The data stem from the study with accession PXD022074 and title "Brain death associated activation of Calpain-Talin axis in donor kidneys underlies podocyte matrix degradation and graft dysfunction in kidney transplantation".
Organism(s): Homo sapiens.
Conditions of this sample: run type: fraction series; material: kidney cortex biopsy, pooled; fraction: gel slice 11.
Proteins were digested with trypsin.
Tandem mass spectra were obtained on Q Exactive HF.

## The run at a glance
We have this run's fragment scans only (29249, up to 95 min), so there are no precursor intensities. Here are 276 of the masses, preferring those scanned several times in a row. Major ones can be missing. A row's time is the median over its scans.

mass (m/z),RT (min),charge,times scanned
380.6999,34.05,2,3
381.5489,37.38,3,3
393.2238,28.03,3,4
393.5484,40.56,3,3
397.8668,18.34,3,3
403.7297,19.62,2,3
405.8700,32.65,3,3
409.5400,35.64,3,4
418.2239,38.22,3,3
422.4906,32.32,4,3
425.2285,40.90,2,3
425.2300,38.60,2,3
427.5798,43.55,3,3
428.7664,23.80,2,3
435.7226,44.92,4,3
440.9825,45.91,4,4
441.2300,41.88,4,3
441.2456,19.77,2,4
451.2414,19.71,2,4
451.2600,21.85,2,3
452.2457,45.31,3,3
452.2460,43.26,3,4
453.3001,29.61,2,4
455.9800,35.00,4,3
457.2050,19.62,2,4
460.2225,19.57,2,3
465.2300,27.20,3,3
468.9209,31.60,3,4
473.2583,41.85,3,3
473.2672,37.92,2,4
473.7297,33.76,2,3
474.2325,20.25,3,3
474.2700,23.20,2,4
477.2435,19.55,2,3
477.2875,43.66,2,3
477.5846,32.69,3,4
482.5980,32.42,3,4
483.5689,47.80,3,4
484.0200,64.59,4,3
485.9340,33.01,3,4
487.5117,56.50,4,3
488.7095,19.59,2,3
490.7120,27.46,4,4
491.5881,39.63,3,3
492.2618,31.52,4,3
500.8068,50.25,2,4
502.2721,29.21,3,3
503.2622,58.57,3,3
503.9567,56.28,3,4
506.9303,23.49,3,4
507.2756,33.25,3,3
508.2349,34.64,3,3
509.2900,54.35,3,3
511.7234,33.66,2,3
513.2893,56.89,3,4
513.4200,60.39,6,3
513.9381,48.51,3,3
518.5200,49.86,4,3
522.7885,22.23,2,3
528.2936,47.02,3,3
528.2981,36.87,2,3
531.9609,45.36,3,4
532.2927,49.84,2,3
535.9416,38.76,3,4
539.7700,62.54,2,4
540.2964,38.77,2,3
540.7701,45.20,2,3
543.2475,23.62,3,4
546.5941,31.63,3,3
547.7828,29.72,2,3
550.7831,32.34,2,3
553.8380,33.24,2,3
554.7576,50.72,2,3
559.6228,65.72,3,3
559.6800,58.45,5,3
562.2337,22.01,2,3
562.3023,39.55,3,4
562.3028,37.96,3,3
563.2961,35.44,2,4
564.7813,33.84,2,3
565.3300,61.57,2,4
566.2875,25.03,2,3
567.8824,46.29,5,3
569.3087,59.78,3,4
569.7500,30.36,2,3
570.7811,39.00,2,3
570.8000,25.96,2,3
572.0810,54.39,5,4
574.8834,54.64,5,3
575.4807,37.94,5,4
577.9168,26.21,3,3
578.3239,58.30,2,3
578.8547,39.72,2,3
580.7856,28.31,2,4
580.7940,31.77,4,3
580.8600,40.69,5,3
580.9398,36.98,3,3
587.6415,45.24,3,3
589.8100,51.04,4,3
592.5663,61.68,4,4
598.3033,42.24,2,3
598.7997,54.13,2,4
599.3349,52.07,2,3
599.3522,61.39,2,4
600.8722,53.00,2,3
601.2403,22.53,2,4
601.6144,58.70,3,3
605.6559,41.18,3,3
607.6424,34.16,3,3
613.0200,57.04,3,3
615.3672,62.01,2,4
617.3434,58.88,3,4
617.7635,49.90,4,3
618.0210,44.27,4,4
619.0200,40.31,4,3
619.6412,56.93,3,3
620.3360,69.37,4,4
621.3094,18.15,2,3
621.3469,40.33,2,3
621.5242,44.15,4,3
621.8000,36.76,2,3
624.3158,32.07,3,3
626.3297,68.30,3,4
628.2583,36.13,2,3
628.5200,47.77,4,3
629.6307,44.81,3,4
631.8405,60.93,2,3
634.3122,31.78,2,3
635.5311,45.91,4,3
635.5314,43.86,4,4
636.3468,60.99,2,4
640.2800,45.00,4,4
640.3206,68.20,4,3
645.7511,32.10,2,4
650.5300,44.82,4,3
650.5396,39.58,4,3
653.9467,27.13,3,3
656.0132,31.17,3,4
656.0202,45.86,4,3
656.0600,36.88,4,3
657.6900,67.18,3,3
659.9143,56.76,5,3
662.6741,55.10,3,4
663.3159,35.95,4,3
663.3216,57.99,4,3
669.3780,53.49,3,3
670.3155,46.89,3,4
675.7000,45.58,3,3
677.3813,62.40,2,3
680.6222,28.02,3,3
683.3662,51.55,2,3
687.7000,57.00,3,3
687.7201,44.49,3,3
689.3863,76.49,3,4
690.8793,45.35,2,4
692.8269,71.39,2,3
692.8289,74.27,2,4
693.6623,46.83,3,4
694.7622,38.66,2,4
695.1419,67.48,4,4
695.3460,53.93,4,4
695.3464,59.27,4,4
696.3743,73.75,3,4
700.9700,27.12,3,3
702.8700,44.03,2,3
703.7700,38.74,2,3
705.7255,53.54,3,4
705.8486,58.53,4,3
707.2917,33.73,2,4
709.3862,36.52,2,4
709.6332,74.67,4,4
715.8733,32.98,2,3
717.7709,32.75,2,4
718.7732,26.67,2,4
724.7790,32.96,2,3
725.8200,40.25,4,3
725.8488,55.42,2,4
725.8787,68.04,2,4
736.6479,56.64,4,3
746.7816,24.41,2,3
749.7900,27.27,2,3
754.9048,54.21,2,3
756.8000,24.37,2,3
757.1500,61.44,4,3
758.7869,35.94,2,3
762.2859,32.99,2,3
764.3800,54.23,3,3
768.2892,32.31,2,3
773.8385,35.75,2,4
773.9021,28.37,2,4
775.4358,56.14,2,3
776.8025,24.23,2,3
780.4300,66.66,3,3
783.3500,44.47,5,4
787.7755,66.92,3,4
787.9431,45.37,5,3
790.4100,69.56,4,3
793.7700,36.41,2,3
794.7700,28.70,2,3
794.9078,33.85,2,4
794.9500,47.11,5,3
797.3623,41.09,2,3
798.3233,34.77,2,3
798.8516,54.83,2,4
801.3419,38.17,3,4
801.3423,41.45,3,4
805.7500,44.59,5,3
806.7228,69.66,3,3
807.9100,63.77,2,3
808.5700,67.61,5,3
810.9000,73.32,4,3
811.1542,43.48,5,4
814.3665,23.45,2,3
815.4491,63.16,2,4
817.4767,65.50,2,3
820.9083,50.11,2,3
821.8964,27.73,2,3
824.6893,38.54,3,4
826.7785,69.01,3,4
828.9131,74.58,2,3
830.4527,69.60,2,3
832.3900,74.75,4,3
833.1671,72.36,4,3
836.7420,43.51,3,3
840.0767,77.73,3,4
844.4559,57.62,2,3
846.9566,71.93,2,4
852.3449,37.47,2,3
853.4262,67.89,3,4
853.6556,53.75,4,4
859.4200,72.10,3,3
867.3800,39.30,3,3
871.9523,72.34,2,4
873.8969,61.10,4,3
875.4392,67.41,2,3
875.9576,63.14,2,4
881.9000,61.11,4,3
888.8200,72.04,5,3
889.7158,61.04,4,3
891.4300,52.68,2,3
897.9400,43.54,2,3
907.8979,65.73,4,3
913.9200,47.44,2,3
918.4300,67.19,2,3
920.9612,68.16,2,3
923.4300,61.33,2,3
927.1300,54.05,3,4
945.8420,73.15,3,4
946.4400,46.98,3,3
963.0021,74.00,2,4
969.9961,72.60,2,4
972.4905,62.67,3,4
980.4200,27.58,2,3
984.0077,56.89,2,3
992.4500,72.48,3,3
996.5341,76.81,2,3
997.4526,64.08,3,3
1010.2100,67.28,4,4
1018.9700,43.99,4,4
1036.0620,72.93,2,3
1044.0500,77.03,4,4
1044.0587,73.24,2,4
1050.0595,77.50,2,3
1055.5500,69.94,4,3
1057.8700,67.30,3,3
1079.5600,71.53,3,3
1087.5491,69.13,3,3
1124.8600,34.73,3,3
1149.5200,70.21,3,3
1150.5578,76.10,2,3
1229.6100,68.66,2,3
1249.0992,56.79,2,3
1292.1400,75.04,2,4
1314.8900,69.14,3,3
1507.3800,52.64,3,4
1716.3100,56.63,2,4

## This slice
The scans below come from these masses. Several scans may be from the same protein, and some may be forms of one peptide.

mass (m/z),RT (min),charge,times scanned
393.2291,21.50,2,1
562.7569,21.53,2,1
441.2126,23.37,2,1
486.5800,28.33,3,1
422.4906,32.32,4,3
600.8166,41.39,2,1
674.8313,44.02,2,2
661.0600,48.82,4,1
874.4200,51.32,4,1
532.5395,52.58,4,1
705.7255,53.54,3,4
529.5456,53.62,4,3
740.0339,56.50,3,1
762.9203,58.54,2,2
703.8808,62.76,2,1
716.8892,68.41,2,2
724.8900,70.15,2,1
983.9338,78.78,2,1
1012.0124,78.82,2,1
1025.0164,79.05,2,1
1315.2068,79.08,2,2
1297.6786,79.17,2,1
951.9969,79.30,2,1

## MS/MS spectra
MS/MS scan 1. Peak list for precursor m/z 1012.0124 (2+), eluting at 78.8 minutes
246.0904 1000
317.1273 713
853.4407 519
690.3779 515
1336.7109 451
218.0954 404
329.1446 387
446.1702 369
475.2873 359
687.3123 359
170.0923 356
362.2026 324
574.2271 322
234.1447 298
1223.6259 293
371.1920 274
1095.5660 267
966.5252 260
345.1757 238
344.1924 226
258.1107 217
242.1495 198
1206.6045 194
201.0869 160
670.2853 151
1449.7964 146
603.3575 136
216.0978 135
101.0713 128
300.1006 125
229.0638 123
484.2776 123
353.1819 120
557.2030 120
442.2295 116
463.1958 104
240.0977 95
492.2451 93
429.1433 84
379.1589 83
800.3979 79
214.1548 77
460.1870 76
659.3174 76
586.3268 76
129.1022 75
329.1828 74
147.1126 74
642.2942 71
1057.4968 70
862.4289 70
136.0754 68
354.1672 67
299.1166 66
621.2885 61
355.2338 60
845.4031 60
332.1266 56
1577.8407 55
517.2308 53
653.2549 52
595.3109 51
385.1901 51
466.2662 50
Identified fragments:
m/z 147.11: y1+ +K
m/z 234.14: y2+ +S
m/z 362.20: y3+ +Q
m/z 475.29: y4+ +I
m/z 690.38: y6+ +SQ
m/z 853.44: y7+ +Y
m/z 966.53: y8+ +I
m/z 1095.57: y9+ +E
m/z 1223.63: y10+ +Q
m/z 1336.71: y11+ +I
m/z 1449.80: y12+ +I
m/z 1577.84: y13+ +Q
m/z 246.09: b2+ +NM
m/z 317.13: b3+ +A
m/z 446.17: b4+ +E
m/z 574.23: b5+ +Q
m/z 687.31: b6+ +I
m/z 800.40: b7+ +I
m/z 1057.50: b9+ +QE
m/z 129.10: y1-H2O+
m/z 344.19: y3-H2O+
m/z 345.18: y3-NH3+
m/z 1206.60: y10-NH3+
m/z 229.06: b2-NH3+
m/z 299.12: b3-H2O+
m/z 300.10: b3-NH3+
m/z 429.14: b4-NH3+
m/z 557.20: b5-NH3+
m/z 670.29: b6-NH3+
m/z 218.10: a2+
m/z 659.32: a6+
m/z 201.09: internal-AE
m/z 214.15: internal-QI-CO
m/z 216.10: internal-SQ
m/z 240.10: internal-EQ-H2O
m/z 242.15: internal-QI
m/z 258.11: internal-EQ
m/z 329.14: internal-AEQ
m/z 329.18: internal-SQI
m/z 332.13: internal-MAE
m/z 353.18: internal-EQI-H2O
m/z 355.23: internal-QII
m/z 371.19: internal-EQI
m/z 379.16: internal-YSQ
m/z 442.23: internal-AEQI
m/z 460.19: internal-MAEQ
m/z 484.28: internal-EQII
m/z 492.25: internal-IYSQ
m/z 101.07: Imm-Q
m/z 136.08: Imm-Y
Call: NMAEQIIQEIYSQIQSK [secure]
Source protein: Transketolase (TKT, P29401)

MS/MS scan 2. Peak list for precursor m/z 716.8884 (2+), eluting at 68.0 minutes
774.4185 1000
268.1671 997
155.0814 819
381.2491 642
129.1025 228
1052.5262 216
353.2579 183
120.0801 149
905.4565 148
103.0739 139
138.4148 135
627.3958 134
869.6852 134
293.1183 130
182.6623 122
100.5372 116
Identified fragments:
m/z 774.42: y7+
m/z 905.46: y8+ +M
m/z 1052.53: y9+ +F
m/z 155.08: b2+ +[Delta:H(2)C(2)]-AG
m/z 268.17: b3+ +L
m/z 381.25: b4+ +I
m/z 129.10: y1-H2O+
m/z 120.08: Imm-F
Call: [Delta:H(2)C(2)]-AGLIFMPGTIQMK [uncertain]
Source protein: Acyl-coenzyme A synthetase ACSM2A, mitochondrial (ACSM2A, Q08AH3) (or a close relative), if the peptide is right

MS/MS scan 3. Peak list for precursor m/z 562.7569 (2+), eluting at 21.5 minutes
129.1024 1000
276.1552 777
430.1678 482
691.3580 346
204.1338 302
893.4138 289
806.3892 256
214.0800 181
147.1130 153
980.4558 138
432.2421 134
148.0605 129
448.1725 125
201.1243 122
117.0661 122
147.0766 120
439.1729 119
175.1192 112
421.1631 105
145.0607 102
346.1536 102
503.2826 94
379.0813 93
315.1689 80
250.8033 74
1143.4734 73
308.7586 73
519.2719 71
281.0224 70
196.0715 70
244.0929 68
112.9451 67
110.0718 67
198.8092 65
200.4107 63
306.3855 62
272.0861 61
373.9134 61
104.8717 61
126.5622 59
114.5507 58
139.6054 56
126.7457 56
Identified fragments:
m/z 148.06: y1+ +E
m/z 276.16: y2+ +K
m/z 432.24: y4+ +GV
m/z 503.28: y5+ +A
m/z 691.36: y7+ +ST
m/z 806.39: y8+ +D
m/z 893.41: y9+ +S
m/z 980.46: y10+ +S
m/z 145.06: b2+ +GS
m/z 214.08: b3-H2O+
m/z 117.07: a2+
Call: GSSSDSTAGVKE [secure]
Source protein: Actin-histidine N-methyltransferase (SETD3, Q86TU7)

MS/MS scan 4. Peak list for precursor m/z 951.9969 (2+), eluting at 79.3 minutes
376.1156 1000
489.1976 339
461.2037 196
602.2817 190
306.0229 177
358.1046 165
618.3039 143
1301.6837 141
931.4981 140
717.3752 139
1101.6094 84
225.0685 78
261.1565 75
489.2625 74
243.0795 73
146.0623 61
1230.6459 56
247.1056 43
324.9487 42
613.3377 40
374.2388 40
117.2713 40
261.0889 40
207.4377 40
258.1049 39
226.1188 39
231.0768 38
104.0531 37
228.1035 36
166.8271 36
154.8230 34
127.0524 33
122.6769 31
Identified fragments:
m/z 261.16: y2+ +NK
m/z 374.24: y3+ +I
m/z 489.26: y4+ +D
m/z 618.30: y5+ +E
m/z 717.38: y6+ +V
m/z 931.50: y8+ +TI
m/z 1101.61: y10+ +GI
m/z 1230.65: y11+ +E
m/z 1301.68: y12+ +A
m/z 261.09: b2+ +[Delta:H(2)C(2)]-M[Oxidation]S
m/z 376.12: b3+ +D
m/z 489.20: b4+ +I
m/z 602.28: b5+ +L
m/z 243.08: b2-H2O+
m/z 358.10: b3-H2O+
m/z 146.06: a1+
m/z 461.20: a4+
m/z 258.10: internal-AEG
m/z 104.05: Imm-M
Call: [Delta:H(2)C(2)]-M[Oxidation]SDILAEGITIVEDINK [probable]
Source protein: Syntaxin-binding protein 2 (STXBP2, Q15833)

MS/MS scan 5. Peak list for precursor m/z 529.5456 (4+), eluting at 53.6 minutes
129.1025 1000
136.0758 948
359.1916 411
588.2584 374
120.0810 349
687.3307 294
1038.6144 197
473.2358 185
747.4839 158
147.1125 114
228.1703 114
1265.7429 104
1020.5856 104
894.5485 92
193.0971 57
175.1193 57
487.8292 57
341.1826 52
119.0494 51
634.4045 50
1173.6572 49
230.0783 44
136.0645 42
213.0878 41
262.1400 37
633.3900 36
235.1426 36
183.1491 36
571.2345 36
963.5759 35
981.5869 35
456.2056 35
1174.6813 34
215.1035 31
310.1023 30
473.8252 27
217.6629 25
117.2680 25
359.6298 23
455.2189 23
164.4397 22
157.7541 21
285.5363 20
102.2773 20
Identified fragments:
m/z 147.11: y1+ +K
m/z 262.14: y2+ +D
m/z 359.19: y3+ +P
m/z 473.24: y4+ +N
m/z 588.26: y5+ +D
m/z 687.33: y6+ +V
m/z 228.17: b2+ +VK
m/z 487.83: b9++
m/z 633.39: b12++ +FSG
m/z 129.10: y1-H2O+
m/z 341.18: y3-H2O+
m/z 456.21: y4-NH3+
m/z 571.23: y5-NH3+
m/z 213.09: internal-PD
m/z 215.10: internal-VD
m/z 230.08: internal-DN
m/z 634.40: internal-PIRPIG
m/z 120.08: Imm-F
m/z 136.08: Imm-Y
Call: VKPIRPIGIFSGYVDNPDK [secure]
Source protein: Acyl-coenzyme A synthetase ACSM2A, mitochondrial (ACSM2A, Q08AH3)

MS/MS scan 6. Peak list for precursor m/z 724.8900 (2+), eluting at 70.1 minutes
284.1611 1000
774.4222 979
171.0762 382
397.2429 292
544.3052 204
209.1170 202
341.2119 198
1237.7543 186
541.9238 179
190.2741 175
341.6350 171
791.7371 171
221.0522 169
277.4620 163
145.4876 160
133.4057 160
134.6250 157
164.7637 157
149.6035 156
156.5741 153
Identified fragments:
m/z 774.42: y7+
m/z 171.08: b2+ +[Acetyl]-AG
m/z 284.16: b3+ +L
m/z 397.24: b4+ +I
m/z 544.31: b5+ +F
Call: [Acetyl]-AGLIFMPGTIQMK [uncertain]
Source protein: Acyl-coenzyme A synthetase ACSM2A, mitochondrial (ACSM2A, Q08AH3) (or a close relative), if the peptide is right

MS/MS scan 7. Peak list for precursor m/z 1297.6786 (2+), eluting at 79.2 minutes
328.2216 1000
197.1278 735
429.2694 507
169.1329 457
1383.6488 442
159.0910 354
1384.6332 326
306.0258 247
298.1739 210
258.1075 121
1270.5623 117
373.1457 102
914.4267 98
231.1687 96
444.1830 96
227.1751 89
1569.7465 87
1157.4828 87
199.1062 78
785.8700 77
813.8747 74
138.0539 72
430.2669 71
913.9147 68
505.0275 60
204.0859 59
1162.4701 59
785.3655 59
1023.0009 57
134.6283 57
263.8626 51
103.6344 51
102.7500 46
Identified fragments:
m/z 231.17: y2+ +VL
m/z 328.22: y3+ +P
m/z 429.27: y4+ +T
m/z 1157.48: b10+
m/z 1270.56: b11+ +L
m/z 1383.65: b12+ +L
m/z 785.37: b13++ +W
m/z 813.87: b14++ +G
m/z 913.91: b16++ +EA
m/z 169.13: internal-PV-CO
m/z 197.13: internal-PV
m/z 199.11: internal-TP
m/z 227.18: internal-LL
m/z 258.11: internal-GEA
m/z 298.17: internal-TPV
m/z 373.15: internal-WGE
m/z 444.18: internal-WGEA
m/z 159.09: Imm-W
m/z 785.87: b13++ 13C
Call: DSSTWTVDHQLLWGEALLITPVL [probable]
Source protein: Lysosomal alpha-glucosidase (GAA, P10253)

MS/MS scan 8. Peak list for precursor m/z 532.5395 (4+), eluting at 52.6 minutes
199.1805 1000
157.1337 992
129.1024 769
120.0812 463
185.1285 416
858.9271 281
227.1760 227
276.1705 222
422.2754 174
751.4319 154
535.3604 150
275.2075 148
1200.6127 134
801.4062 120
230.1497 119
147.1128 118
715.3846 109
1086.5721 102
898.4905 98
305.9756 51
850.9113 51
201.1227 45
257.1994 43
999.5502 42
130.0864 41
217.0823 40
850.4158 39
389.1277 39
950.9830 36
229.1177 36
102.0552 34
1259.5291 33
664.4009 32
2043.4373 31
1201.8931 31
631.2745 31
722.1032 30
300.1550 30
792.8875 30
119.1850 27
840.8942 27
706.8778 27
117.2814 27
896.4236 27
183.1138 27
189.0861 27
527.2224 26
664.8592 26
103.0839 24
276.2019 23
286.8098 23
Identified fragments:
m/z 147.11: y1+ +K
m/z 275.21: y2+ +K
m/z 422.28: y3+ +F
m/z 535.36: y4+ +I
m/z 664.40: y5+ +E
m/z 751.43: y6+ +S
m/z 898.49: y7+ +F
m/z 999.55: y8+ +T
m/z 1086.57: y9+ +S
m/z 1200.61: y10+ +N
m/z 664.86: y11++ +K
m/z 715.38: y12++ +T
m/z 801.41: y14++ +GD
m/z 858.93: y15++ +D
m/z 950.98: y17++ +AL
m/z 227.18: b2+ +II
m/z 129.10: y1-H2O+
m/z 130.09: y1-NH3+
m/z 706.88: y12-NH3++
m/z 792.89: y14-NH3++
m/z 850.42: y15-NH3++
m/z 199.18: a2+
m/z 157.13: internal-IA-CO
m/z 185.13: internal-IA
m/z 189.09: internal-ST
m/z 201.12: internal-LD-CO
m/z 217.08: internal-DT
m/z 229.12: internal-LD
m/z 230.15: internal-TK
m/z 276.17: internal-FK
m/z 300.16: internal-ALD
m/z 389.13: internal-DGDT
m/z 102.06: Imm-E
m/z 120.08: Imm-F
m/z 850.91: y15-NH3++ 13C
Call: IIALDGDTKNSTFSEIFKK [secure]
Source protein: Transketolase (TKT, P29401)

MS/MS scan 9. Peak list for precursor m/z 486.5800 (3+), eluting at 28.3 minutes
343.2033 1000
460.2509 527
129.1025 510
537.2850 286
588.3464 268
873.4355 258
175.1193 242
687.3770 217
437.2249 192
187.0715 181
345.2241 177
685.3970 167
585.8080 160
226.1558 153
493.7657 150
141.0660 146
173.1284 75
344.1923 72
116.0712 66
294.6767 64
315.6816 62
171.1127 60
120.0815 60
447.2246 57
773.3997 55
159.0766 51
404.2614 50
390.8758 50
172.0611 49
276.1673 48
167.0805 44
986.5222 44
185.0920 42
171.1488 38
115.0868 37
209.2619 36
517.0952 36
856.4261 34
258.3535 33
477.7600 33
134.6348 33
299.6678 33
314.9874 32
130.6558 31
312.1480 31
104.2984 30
Identified fragments:
m/z 175.12: y1+ +R
m/z 276.17: y2+ +T
m/z 404.26: y3+ +K
m/z 315.68: y5++ +PE
m/z 687.38: y6+ +G
m/z 344.19: y6++
m/z 873.44: y8+ +GE
m/z 437.22: y8++
m/z 986.52: y9+ +L
m/z 493.77: y9++
m/z 537.29: y10++ +S
m/z 585.81: y11++ +P
m/z 390.88: y11+++
m/z 187.07: b2+ +AD
m/z 159.08: a2+
Call: ADTPSLGEGPEKTR [secure]
Source protein: Syntaxin-binding protein 2 (STXBP2, Q15833)

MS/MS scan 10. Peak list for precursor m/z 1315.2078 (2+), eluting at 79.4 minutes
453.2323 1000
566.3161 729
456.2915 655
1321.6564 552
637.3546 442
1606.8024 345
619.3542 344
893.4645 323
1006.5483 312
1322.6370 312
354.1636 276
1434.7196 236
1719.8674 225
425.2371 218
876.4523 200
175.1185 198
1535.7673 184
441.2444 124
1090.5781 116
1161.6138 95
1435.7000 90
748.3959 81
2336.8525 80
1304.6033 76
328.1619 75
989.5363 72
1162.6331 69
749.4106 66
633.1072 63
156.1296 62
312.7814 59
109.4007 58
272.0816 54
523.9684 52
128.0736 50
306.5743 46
Identified fragments:
m/z 175.12: y1+ +R
m/z 456.29: y4+ +PAI
m/z 619.35: y5+ +Y
m/z 748.40: y6+ +E
m/z 876.45: y7+ +Q
m/z 989.54: y8+ +L
m/z 1090.58: y9+ +T
m/z 1161.61: y10+ +A
m/z 1321.66: y11+ +C[Carbamidomethyl]
m/z 1434.72: y12+ +L
m/z 1535.77: y13+ +T
m/z 1606.80: y14+ +A
m/z 1719.87: y15+ +I
m/z 1304.60: y11-NH3+
m/z 354.16: b3-NH3+
m/z 453.23: b4-NH3+
m/z 566.32: b5-NH3+
m/z 637.35: b6-NH3+
m/z 893.46: b8-NH3+
m/z 1006.55: b9-NH3+
m/z 328.16: internal-AQQ
m/z 441.24: internal-LAQQ
Call: QLEVLAQQIATLC[Carbamidomethyl]ATLQEYPAIR [secure]
Source protein: Syntaxin-binding protein 2 (STXBP2, Q15833)

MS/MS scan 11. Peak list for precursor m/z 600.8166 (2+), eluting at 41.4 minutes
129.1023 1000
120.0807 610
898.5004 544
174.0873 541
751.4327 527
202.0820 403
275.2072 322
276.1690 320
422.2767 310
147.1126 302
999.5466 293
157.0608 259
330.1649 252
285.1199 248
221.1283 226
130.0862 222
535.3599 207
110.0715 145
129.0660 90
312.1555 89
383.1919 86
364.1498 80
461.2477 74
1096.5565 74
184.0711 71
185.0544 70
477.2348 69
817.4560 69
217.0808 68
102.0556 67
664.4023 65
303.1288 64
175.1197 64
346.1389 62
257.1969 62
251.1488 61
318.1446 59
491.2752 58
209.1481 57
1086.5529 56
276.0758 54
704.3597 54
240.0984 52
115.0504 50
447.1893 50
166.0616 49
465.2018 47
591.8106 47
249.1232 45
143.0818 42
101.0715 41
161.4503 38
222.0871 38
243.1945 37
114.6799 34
Compared with scan 8, the neutral mass is about 926.51 Da lighter. Shared peaks include that scan's y1+, y2+, y3+, y4+, y5+, y6+, y7+ and y8+.
Identified fragments:
m/z 147.11: y1+ +K
m/z 275.21: y2+ +K
m/z 422.28: y3+ +F
m/z 535.36: y4+ +I
m/z 664.40: y5+ +E
m/z 751.43: y6+ +S
m/z 898.50: y7+ +F
m/z 999.55: y8+ +T
m/z 202.08: b2+ +NS
m/z 303.13: b3+ +T
m/z 129.10: y1-H2O+
m/z 130.09: y1-NH3+
m/z 257.20: y2-H2O+
m/z 491.28: y8-H2O++
m/z 184.07: b2-H2O+
m/z 185.05: b2-NH3+
m/z 285.12: b3-H2O+
m/z 174.09: a2+
m/z 591.81: precursor-H2O++
m/z 217.08: internal-SE
m/z 221.13: internal-TF-CO
m/z 249.12: internal-TF
m/z 276.17: internal-FK
m/z 312.16: internal-SEI-H2O
m/z 330.16: internal-SEI
m/z 346.14: internal-FSE-H2O
m/z 364.15: internal-FSE
m/z 477.23: internal-FSEI
m/z 102.06: Imm-E
m/z 120.08: Imm-F
Call: NSTFSEIFKK [secure]
Source protein: Transketolase (TKT, P29401)

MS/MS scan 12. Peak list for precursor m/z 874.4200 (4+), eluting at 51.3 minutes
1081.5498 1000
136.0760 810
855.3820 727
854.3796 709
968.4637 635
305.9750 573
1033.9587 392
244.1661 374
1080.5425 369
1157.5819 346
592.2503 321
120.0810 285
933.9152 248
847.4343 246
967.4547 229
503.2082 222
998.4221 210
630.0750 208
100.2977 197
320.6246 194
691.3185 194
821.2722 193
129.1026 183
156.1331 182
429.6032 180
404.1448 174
Identified fragments:
m/z 244.17: y2+ +PK
m/z 1157.58: y11+
m/z 968.46: b9+
m/z 933.92: b17++
m/z 998.42: b18++ +E
m/z 1033.96: b19++ +A
m/z 129.10: y1-H2O+
m/z 120.08: Imm-F
m/z 136.08: Imm-Y
Call: LLN[Deamidated]EASTTHHC[Carbamidomethyl]VETGSQEASAIYFTSGTSGLPK [outside chance] / LLNEASTTHHC[Carbamidomethyl]VETGSQ[Deamidated]EASAIYFTSGTSGLPK [outside chance]
Source protein: Acyl-coenzyme A synthetase ACSM2A, mitochondrial (ACSM2A, Q08AH3) (or a close relative), if the peptide is right

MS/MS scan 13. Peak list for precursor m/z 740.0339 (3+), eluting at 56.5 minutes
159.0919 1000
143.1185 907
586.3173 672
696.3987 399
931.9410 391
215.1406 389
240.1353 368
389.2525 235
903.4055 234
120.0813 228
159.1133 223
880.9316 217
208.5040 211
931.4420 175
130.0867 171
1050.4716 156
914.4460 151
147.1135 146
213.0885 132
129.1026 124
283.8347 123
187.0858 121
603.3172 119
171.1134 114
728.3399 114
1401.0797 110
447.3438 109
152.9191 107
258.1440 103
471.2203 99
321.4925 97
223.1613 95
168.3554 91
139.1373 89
Identified fragments:
m/z 147.11: y1+ +K
m/z 603.32: y5+
m/z 880.93: y14++
m/z 931.44: y15++ +T
m/z 171.11: b2+ +GL
m/z 258.14: b3+ +S
m/z 914.45: b16++
m/z 129.10: y1-H2O+
m/z 130.09: y1-NH3+
m/z 240.14: b3-H2O+
m/z 143.12: a2+
m/z 120.08: Imm-F
Call: GLSVTFDGKREDYFPDLMK [probable]
Source protein: Actin-histidine N-methyltransferase (SETD3, Q86TU7)

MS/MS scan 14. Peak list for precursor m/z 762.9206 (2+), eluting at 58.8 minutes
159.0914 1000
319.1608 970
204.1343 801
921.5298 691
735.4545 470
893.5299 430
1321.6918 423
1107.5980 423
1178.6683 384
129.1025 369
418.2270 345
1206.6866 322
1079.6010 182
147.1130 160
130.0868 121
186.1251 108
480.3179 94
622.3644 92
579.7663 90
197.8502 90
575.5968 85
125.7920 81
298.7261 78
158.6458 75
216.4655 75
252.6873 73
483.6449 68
Identified fragments:
m/z 147.11: y1+ +K
m/z 204.13: y2+ +G
m/z 319.16: y3+ +N[Deamidated]
m/z 418.23: y4+ +V
m/z 622.36: b6+
m/z 735.45: b7+ +L
m/z 921.53: b8+ +W
m/z 1107.60: b9+ +W
m/z 1206.69: b10+ +V
m/z 1321.69: b11+ +N[Deamidated]
m/z 129.10: y1-H2O+
m/z 130.09: y1-NH3+
m/z 186.13: y2-H2O+
m/z 893.53: a8+
m/z 159.09: Imm-W
Call: RLPSPALWWVN[Deamidated]GK [secure]
Source protein: Acyl-coenzyme A synthetase ACSM2A, mitochondrial (ACSM2A, Q08AH3) (or a close relative)

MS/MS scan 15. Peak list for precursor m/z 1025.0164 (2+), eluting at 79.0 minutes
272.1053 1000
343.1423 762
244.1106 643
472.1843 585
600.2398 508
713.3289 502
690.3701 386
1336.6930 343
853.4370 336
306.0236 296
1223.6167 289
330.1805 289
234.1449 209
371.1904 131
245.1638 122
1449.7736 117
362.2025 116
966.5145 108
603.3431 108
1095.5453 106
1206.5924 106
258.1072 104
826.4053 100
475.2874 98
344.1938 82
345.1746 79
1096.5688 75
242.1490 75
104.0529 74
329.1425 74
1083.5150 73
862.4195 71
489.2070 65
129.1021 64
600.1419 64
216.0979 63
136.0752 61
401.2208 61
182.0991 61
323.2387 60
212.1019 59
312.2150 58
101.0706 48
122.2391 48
Compared with scan 1, the neutral mass is about 26.01 Da heavier. Recurring here: scan 1's y3+, y4+, y6+, y7+, y8+, y10+, y11+ and y12+. Moved by the same mass: that scan's b2+ to 272.11, b3+ to 343.14, b4+ to 472.18, b5+ to 600.24, b6+ to 713.33.
Identified fragments:
m/z 234.14: y2+ +SK
m/z 362.20: y3+ +Q
m/z 475.29: y4+ +I
m/z 603.34: y5+ +Q
m/z 690.37: y6+ +S
m/z 853.44: y7+ +Y
m/z 966.51: y8+ +I
m/z 1223.62: y10+ +QE
m/z 1336.69: y11+ +I
m/z 1449.77: y12+ +I
m/z 272.11: b2+ +[Delta:H(2)C(2)]-NM
m/z 343.14: b3+ +A
m/z 472.18: b4+ +E
m/z 600.24: b5+ +Q
m/z 713.33: b6+ +I
m/z 826.41: b7+ +I
m/z 1083.52: b9+ +QE
m/z 129.10: y1-H2O+
m/z 344.19: y3-H2O+
m/z 345.17: y3-NH3+
m/z 1206.59: y10-NH3+
m/z 244.11: a2+
m/z 216.10: internal-SQ
m/z 242.15: internal-QI
m/z 258.11: internal-EQ
m/z 329.14: internal-AEQ
m/z 371.19: internal-EQI
m/z 101.07: Imm-Q
m/z 104.05: Imm-M
m/z 136.08: Imm-Y
Call: [Delta:H(2)C(2)]-NMAEQIIQEIYSQIQSK [probable]
Source protein: Transketolase (TKT, P29401)

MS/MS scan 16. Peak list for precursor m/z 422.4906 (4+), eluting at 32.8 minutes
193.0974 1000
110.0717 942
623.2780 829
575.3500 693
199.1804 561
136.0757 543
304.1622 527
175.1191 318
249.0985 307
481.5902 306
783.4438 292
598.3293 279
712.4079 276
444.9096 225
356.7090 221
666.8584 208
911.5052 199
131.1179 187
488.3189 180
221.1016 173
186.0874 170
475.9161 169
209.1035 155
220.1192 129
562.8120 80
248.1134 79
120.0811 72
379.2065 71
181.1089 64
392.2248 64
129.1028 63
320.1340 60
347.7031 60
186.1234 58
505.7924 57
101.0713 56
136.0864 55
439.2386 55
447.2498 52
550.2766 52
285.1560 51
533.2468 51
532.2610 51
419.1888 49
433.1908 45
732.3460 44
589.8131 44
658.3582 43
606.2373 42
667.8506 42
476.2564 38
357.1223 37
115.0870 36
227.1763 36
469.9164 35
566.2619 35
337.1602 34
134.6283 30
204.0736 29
Identified fragments:
m/z 175.12: y1+ +R
m/z 488.32: y4+ +SLI
m/z 575.35: y5+ +S
m/z 712.41: y6+ +H
m/z 356.71: y6++
m/z 783.44: y7+ +A
m/z 392.22: y7++
m/z 911.51: y8+ +Q
m/z 505.79: y9++ +V
m/z 562.81: y10++ +N
m/z 598.33: y11++ +A
m/z 666.86: y12++ +H
m/z 444.91: y12+++
m/z 227.18: b2+ +LI
m/z 347.70: y6-H2O++
m/z 447.25: y8-H2O++
m/z 589.81: y11-NH3++
m/z 199.18: a2+
m/z 181.11: internal-HA-CO
m/z 186.09: internal-AN
m/z 209.10: internal-HA
m/z 285.16: internal-ANV
m/z 337.16: internal-QHA
m/z 379.21: internal-IQH
m/z 101.07: Imm-Q
m/z 110.07: Imm-H
Call: LIQHANVQAHSSLIR [secure]
Source protein: Syntaxin-binding protein 2 (STXBP2, Q15833)

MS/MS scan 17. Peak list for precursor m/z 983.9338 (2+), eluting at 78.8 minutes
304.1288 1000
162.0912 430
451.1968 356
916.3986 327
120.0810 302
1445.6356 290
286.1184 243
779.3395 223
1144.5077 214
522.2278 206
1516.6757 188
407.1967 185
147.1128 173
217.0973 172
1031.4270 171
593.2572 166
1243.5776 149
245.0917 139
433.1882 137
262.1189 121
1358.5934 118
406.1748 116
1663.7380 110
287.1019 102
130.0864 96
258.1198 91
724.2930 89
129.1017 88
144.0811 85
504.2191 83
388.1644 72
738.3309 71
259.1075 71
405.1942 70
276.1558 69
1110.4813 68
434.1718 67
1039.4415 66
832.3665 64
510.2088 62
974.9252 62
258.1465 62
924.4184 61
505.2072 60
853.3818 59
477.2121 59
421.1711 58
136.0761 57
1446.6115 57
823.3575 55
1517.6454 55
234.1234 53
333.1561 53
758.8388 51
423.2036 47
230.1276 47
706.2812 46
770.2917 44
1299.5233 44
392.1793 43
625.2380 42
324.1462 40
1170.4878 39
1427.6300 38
Identified fragments:
m/z 147.11: y1+ +K
m/z 276.16: y2+ +E
m/z 407.20: y3+ +M
m/z 593.26: y5+ +AD
m/z 779.34: y6+ +W
m/z 916.40: y7+ +H
m/z 1031.43: y8+ +D
m/z 1144.51: y9+ +L
m/z 1243.58: y10+ +V
m/z 1358.59: y11+ +D
m/z 1516.68: y13+ +AS
m/z 758.84: y13++
m/z 1663.74: y14+ +F
m/z 832.37: y14++
m/z 304.13: b2+ +[Acetyl]-FN
m/z 451.20: b3+ +F
m/z 522.23: b4+ +A
m/z 724.29: b6+ +SD
m/z 823.36: b7+ +V
m/z 1445.64: b12+
m/z 129.10: y1-H2O+
m/z 130.09: y1-NH3+
m/z 258.15: y2-H2O+
m/z 286.12: b2-H2O+
m/z 287.10: b2-NH3+
m/z 433.19: b3-H2O+
m/z 434.17: b3-NH3+
m/z 504.22: b4-H2O+
m/z 505.21: b4-NH3+
m/z 706.28: b6-H2O+
m/z 1427.63: b12-H2O+
m/z 162.09: a1+
m/z 423.20: a3+
m/z 974.93: precursor-H2O++
m/z 234.12: internal-NF-CO
m/z 262.12: internal-NF
m/z 324.15: internal-HW
m/z 333.16: internal-NFA
m/z 421.17: internal-FASD
m/z 510.21: internal-DHWA
m/z 120.08: Imm-F
Call: [Acetyl]-FNFASDVLDHWADMEK [uncertain]
Source protein: Acyl-coenzyme A synthetase ACSM2A, mitochondrial (ACSM2A, Q08AH3) (or a close relative), if the peptide is right

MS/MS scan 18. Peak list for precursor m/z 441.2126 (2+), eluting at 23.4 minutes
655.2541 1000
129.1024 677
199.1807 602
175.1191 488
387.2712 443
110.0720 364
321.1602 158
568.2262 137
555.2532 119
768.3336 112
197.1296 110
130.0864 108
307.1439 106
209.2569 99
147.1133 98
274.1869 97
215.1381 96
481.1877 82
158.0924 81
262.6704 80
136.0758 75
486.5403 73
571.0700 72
Identified fragments:
m/z 147.11: y1+ +K
m/z 321.16: y2+ +C[Propionamide]
m/z 481.19: y3+ +C[Carbamidomethyl]
m/z 568.23: y4+ +S
m/z 655.25: y5+ +S
m/z 768.33: y6+ +L
m/z 129.10: y1-H2O+
m/z 130.09: y1-NH3+
m/z 199.18: a2+
Call: ILSSC[Carbamidomethyl]C[Propionamide]K [probable]
Source protein: Syntaxin-binding protein 2 (STXBP2, Q15833)

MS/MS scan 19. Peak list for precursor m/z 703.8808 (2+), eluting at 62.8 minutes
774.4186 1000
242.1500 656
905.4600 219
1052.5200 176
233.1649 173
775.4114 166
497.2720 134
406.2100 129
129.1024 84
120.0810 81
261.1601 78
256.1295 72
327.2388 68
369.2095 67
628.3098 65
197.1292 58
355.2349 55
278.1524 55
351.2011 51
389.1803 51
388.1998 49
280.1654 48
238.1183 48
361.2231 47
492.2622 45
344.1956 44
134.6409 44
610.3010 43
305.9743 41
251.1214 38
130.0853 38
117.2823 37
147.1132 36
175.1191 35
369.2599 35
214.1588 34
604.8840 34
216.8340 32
Identified fragments:
m/z 147.11: y1+ +K
m/z 278.15: y2+ +M
m/z 406.21: y3+ +Q
m/z 774.42: y7+
m/z 905.46: y8+ +M
m/z 1052.52: y9+ +F
m/z 242.15: b3+ +AGL
m/z 355.23: b4+ +I
m/z 129.10: y1-H2O+
m/z 130.09: y1-NH3+
m/z 388.20: y3-H2O+
m/z 389.18: y3-NH3+
m/z 214.16: a3+
m/z 327.24: a4+
m/z 233.16: internal-IF-CO
m/z 238.12: internal-PGT-H2O
m/z 256.13: internal-PGT
m/z 261.16: internal-IF
m/z 497.27: internal-PGTIQ
m/z 628.31: internal-PGTIQM
m/z 120.08: Imm-F
Call: AGLIFMPGTIQMK [secure]
Source protein: Acyl-coenzyme A synthetase ACSM2A, mitochondrial (ACSM2A, Q08AH3) (or a close relative)

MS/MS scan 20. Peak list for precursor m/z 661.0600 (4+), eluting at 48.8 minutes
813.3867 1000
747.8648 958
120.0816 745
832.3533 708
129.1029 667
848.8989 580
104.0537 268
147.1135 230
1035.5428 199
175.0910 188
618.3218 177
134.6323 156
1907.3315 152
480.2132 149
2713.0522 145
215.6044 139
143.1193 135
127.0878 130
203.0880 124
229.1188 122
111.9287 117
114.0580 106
Identified fragments:
m/z 147.11: y1+ +K
m/z 480.21: y4+ +DSM
m/z 1035.54: y9+
m/z 618.32: y11++ +AE
m/z 747.86: y14++ +GSD
m/z 813.39: y15++ +M
m/z 848.90: y16++ +A
m/z 832.35: b7+
m/z 129.10: y1-H2O+
m/z 229.12: internal-VE
m/z 104.05: Imm-M
Call: LC[Carbamidomethyl]SVEQDLAMGSDAEGEKIKDSMK [probable]
Source protein: Syntaxin-binding protein 2 (STXBP2, Q15833)

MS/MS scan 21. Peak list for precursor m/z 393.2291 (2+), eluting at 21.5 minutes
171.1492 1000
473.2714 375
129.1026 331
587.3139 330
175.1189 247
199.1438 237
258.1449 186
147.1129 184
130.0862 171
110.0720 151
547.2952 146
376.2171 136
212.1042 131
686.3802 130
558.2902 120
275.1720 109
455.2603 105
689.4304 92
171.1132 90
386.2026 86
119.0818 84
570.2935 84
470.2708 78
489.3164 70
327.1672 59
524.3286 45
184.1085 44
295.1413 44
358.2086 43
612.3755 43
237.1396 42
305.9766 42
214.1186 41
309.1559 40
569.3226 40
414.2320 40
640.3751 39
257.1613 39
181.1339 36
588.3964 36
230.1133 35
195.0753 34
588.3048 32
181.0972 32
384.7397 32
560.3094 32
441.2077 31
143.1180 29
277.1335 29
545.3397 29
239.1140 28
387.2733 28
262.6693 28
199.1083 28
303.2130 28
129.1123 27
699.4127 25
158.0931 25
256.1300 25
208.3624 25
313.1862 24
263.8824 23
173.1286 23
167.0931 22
Identified fragments:
m/z 147.11: y1+ +K
m/z 275.17: y2+ +Q
m/z 376.22: y3+ +T
m/z 473.27: y4+ +P
m/z 237.14: y4++
m/z 587.31: y5+ +N
m/z 686.38: y6+ +V
m/z 199.14: b2+ +VV
m/z 313.19: b3+ +N
m/z 129.10: y1-H2O+
m/z 130.09: y1-NH3+
m/z 257.16: y2-H2O+
m/z 258.14: y2-NH3+
m/z 358.21: y3-H2O+
m/z 455.26: y4-H2O+
m/z 570.29: y5-NH3+
m/z 181.13: b2-H2O+
m/z 171.15: a2+
m/z 171.11: internal-PT-CO
m/z 181.10: internal-PT-H2O
m/z 184.11: internal-NP-CO
m/z 199.11: internal-PT
m/z 212.10: internal-NP
m/z 214.12: internal-VN
m/z 230.11: internal-TQ
m/z 309.16: internal-PTQ-H2O
m/z 327.17: internal-PTQ
m/z 441.21: internal-NPTQ
Call: VVNPTQK [secure]
Source protein: Alpha-1-antitrypsin (SERPINA1, P01009) (or a close relative)

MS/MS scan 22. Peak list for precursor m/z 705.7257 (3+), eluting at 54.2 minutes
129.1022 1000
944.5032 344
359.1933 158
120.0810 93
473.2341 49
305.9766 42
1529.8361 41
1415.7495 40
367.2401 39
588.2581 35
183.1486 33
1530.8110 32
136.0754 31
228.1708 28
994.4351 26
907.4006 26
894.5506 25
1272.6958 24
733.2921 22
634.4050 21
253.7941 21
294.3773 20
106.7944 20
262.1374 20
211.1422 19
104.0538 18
The same neutral mass as scan 5, in a different charge state. The peaks in common include scan 5's b2+, y2+, y3+, y4+ and y5+.
Identified fragments:
m/z 262.14: y2+ +DK
m/z 359.19: y3+ +P
m/z 473.23: y4+ +N
m/z 588.26: y5+ +D
m/z 907.40: y8+ +GYV
m/z 994.44: y9+ +S
m/z 944.50: y17++
m/z 228.17: b2+ +VK
m/z 129.10: y1-H2O+
m/z 211.14: b2-NH3+
m/z 634.41: internal-PIRPIG
m/z 120.08: Imm-F
m/z 136.08: Imm-Y
Call: VKPIRPIGIFSGYVDNPDK [probable]
Source protein: Acyl-coenzyme A synthetase ACSM2A, mitochondrial (ACSM2A, Q08AH3)

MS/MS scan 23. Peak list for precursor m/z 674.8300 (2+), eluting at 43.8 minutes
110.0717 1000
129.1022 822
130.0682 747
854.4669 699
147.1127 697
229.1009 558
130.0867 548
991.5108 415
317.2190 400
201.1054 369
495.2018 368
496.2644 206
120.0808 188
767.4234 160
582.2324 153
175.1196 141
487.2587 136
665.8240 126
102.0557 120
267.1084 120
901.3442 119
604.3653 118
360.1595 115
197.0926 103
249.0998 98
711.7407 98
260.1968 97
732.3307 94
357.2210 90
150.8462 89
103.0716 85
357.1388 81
Identified fragments:
m/z 147.11: y1+ +K
m/z 260.20: y2+ +L
m/z 317.22: y3+ +G
m/z 604.37: y6+ +SSL
m/z 767.42: y7+ +Y
m/z 854.47: y8+ +S
m/z 991.51: y9+ +H
m/z 496.26: y9++
m/z 229.10: b2+ +[Delta:H(2)C(2)]-MA
m/z 495.20: b4+ +EH
m/z 582.23: b5+ +S
m/z 129.10: y1-H2O+
m/z 130.09: y1-NH3+
m/z 487.26: y9-H2O++
m/z 901.34: b8-H2O+
m/z 130.07: a1+
m/z 201.11: a2+
m/z 665.82: precursor-H2O++
m/z 249.10: internal-EH-H2O
m/z 267.11: internal-EH
m/z 102.06: Imm-E
m/z 110.07: Imm-H
Call: [Delta:H(2)C(2)]-MAEHSYSSLGLK [probable]
Source protein: Acyl-coenzyme A synthetase ACSM2A, mitochondrial (ACSM2A, Q08AH3) (or a close relative)

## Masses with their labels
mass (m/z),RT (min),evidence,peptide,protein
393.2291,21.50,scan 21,VVNPTQK,SERPINA1 (or a close relative)
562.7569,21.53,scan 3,GSSSDSTAGVKE,SETD3
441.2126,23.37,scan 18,ILSSC[Carbamidomethyl]C[Propionamide]K,STXBP2
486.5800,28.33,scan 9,ADTPSLGEGPEKTR,STXBP2
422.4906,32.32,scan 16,LIQHANVQAHSSLIR,STXBP2
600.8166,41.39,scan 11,NSTFSEIFKK,TKT
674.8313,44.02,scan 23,[Delta:H(2)C(2)]-MAEHSYSSLGLK,ACSM2A (or a close relative)
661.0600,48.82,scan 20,LC[Carbamidomethyl]SVEQDLAMGSDAEGEKIKDSMK,STXBP2
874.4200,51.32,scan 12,LLN[Deamidated]EASTTHHC[Carbamidomethyl]VETGSQEASAIYFTSGTSGLPK (only a guess),"ACSM2A (or a close relative), if the peptide is right"
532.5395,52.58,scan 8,IIALDGDTKNSTFSEIFKK,TKT
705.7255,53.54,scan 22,VKPIRPIGIFSGYVDNPDK,ACSM2A
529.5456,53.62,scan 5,VKPIRPIGIFSGYVDNPDK,ACSM2A
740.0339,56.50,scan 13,GLSVTFDGKREDYFPDLMK,SETD3
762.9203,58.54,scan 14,RLPSPALWWVN[Deamidated]GK,ACSM2A (or a close relative)
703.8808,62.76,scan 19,AGLIFMPGTIQMK,ACSM2A (or a close relative)
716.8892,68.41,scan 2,[Delta:H(2)C(2)]-AGLIFMPGTIQMK (only a guess),"ACSM2A (or a close relative), if the peptide is right"
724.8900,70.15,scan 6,[Acetyl]-AGLIFMPGTIQMK (only a guess),"ACSM2A (or a close relative), if the peptide is right"
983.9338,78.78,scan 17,[Acetyl]-FNFASDVLDHWADMEK (uncertain),"ACSM2A (or a close relative), if the peptide is right"
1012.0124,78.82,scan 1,NMAEQIIQEIYSQIQSK,TKT
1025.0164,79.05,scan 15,[Delta:H(2)C(2)]-NMAEQIIQEIYSQIQSK,TKT
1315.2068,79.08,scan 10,QLEVLAQQIATLC[Carbamidomethyl]ATLQEYPAIR,STXBP2
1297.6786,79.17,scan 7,DSSTWTVDHQLLWGEALLITPVL,GAA
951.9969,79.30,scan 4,[Delta:H(2)C(2)]-M[Oxidation]SDILAEGITIVEDINK,STXBP2

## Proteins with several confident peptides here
- Scans 1, 8, 11 and 15: 3 peptides of Transketolase (TKT, P29401). These scans cover residues 265-281 and 335-353 of its 623 residues.
- Scans 3 and 13: 2 peptides of Actin-histidine N-methyltransferase (SETD3, Q86TU7). These scans cover residues 66-84 and 583-594 of its 594 residues.
- Scans 4, 9, 10, 16, 18 and 20: 6 peptides of Syntaxin-binding protein 2 (STXBP2, Q15833). These scans cover residues 40-63, 168-190, 214-227, 364-387 and 425-439 of its 593 residues.
- Scans 5, 14, 19, 22 and 23: 4 peptides of Acyl-coenzyme A synthetase ACSM2A, mitochondrial (ACSM2A, Q08AH3). These scans cover residues 63-75, 129-141, 230-241 and 414-432 of its 577 residues. 3 of the peptides could also come from a close relative. Scans 2, 6, 12 and 17 may belong here too.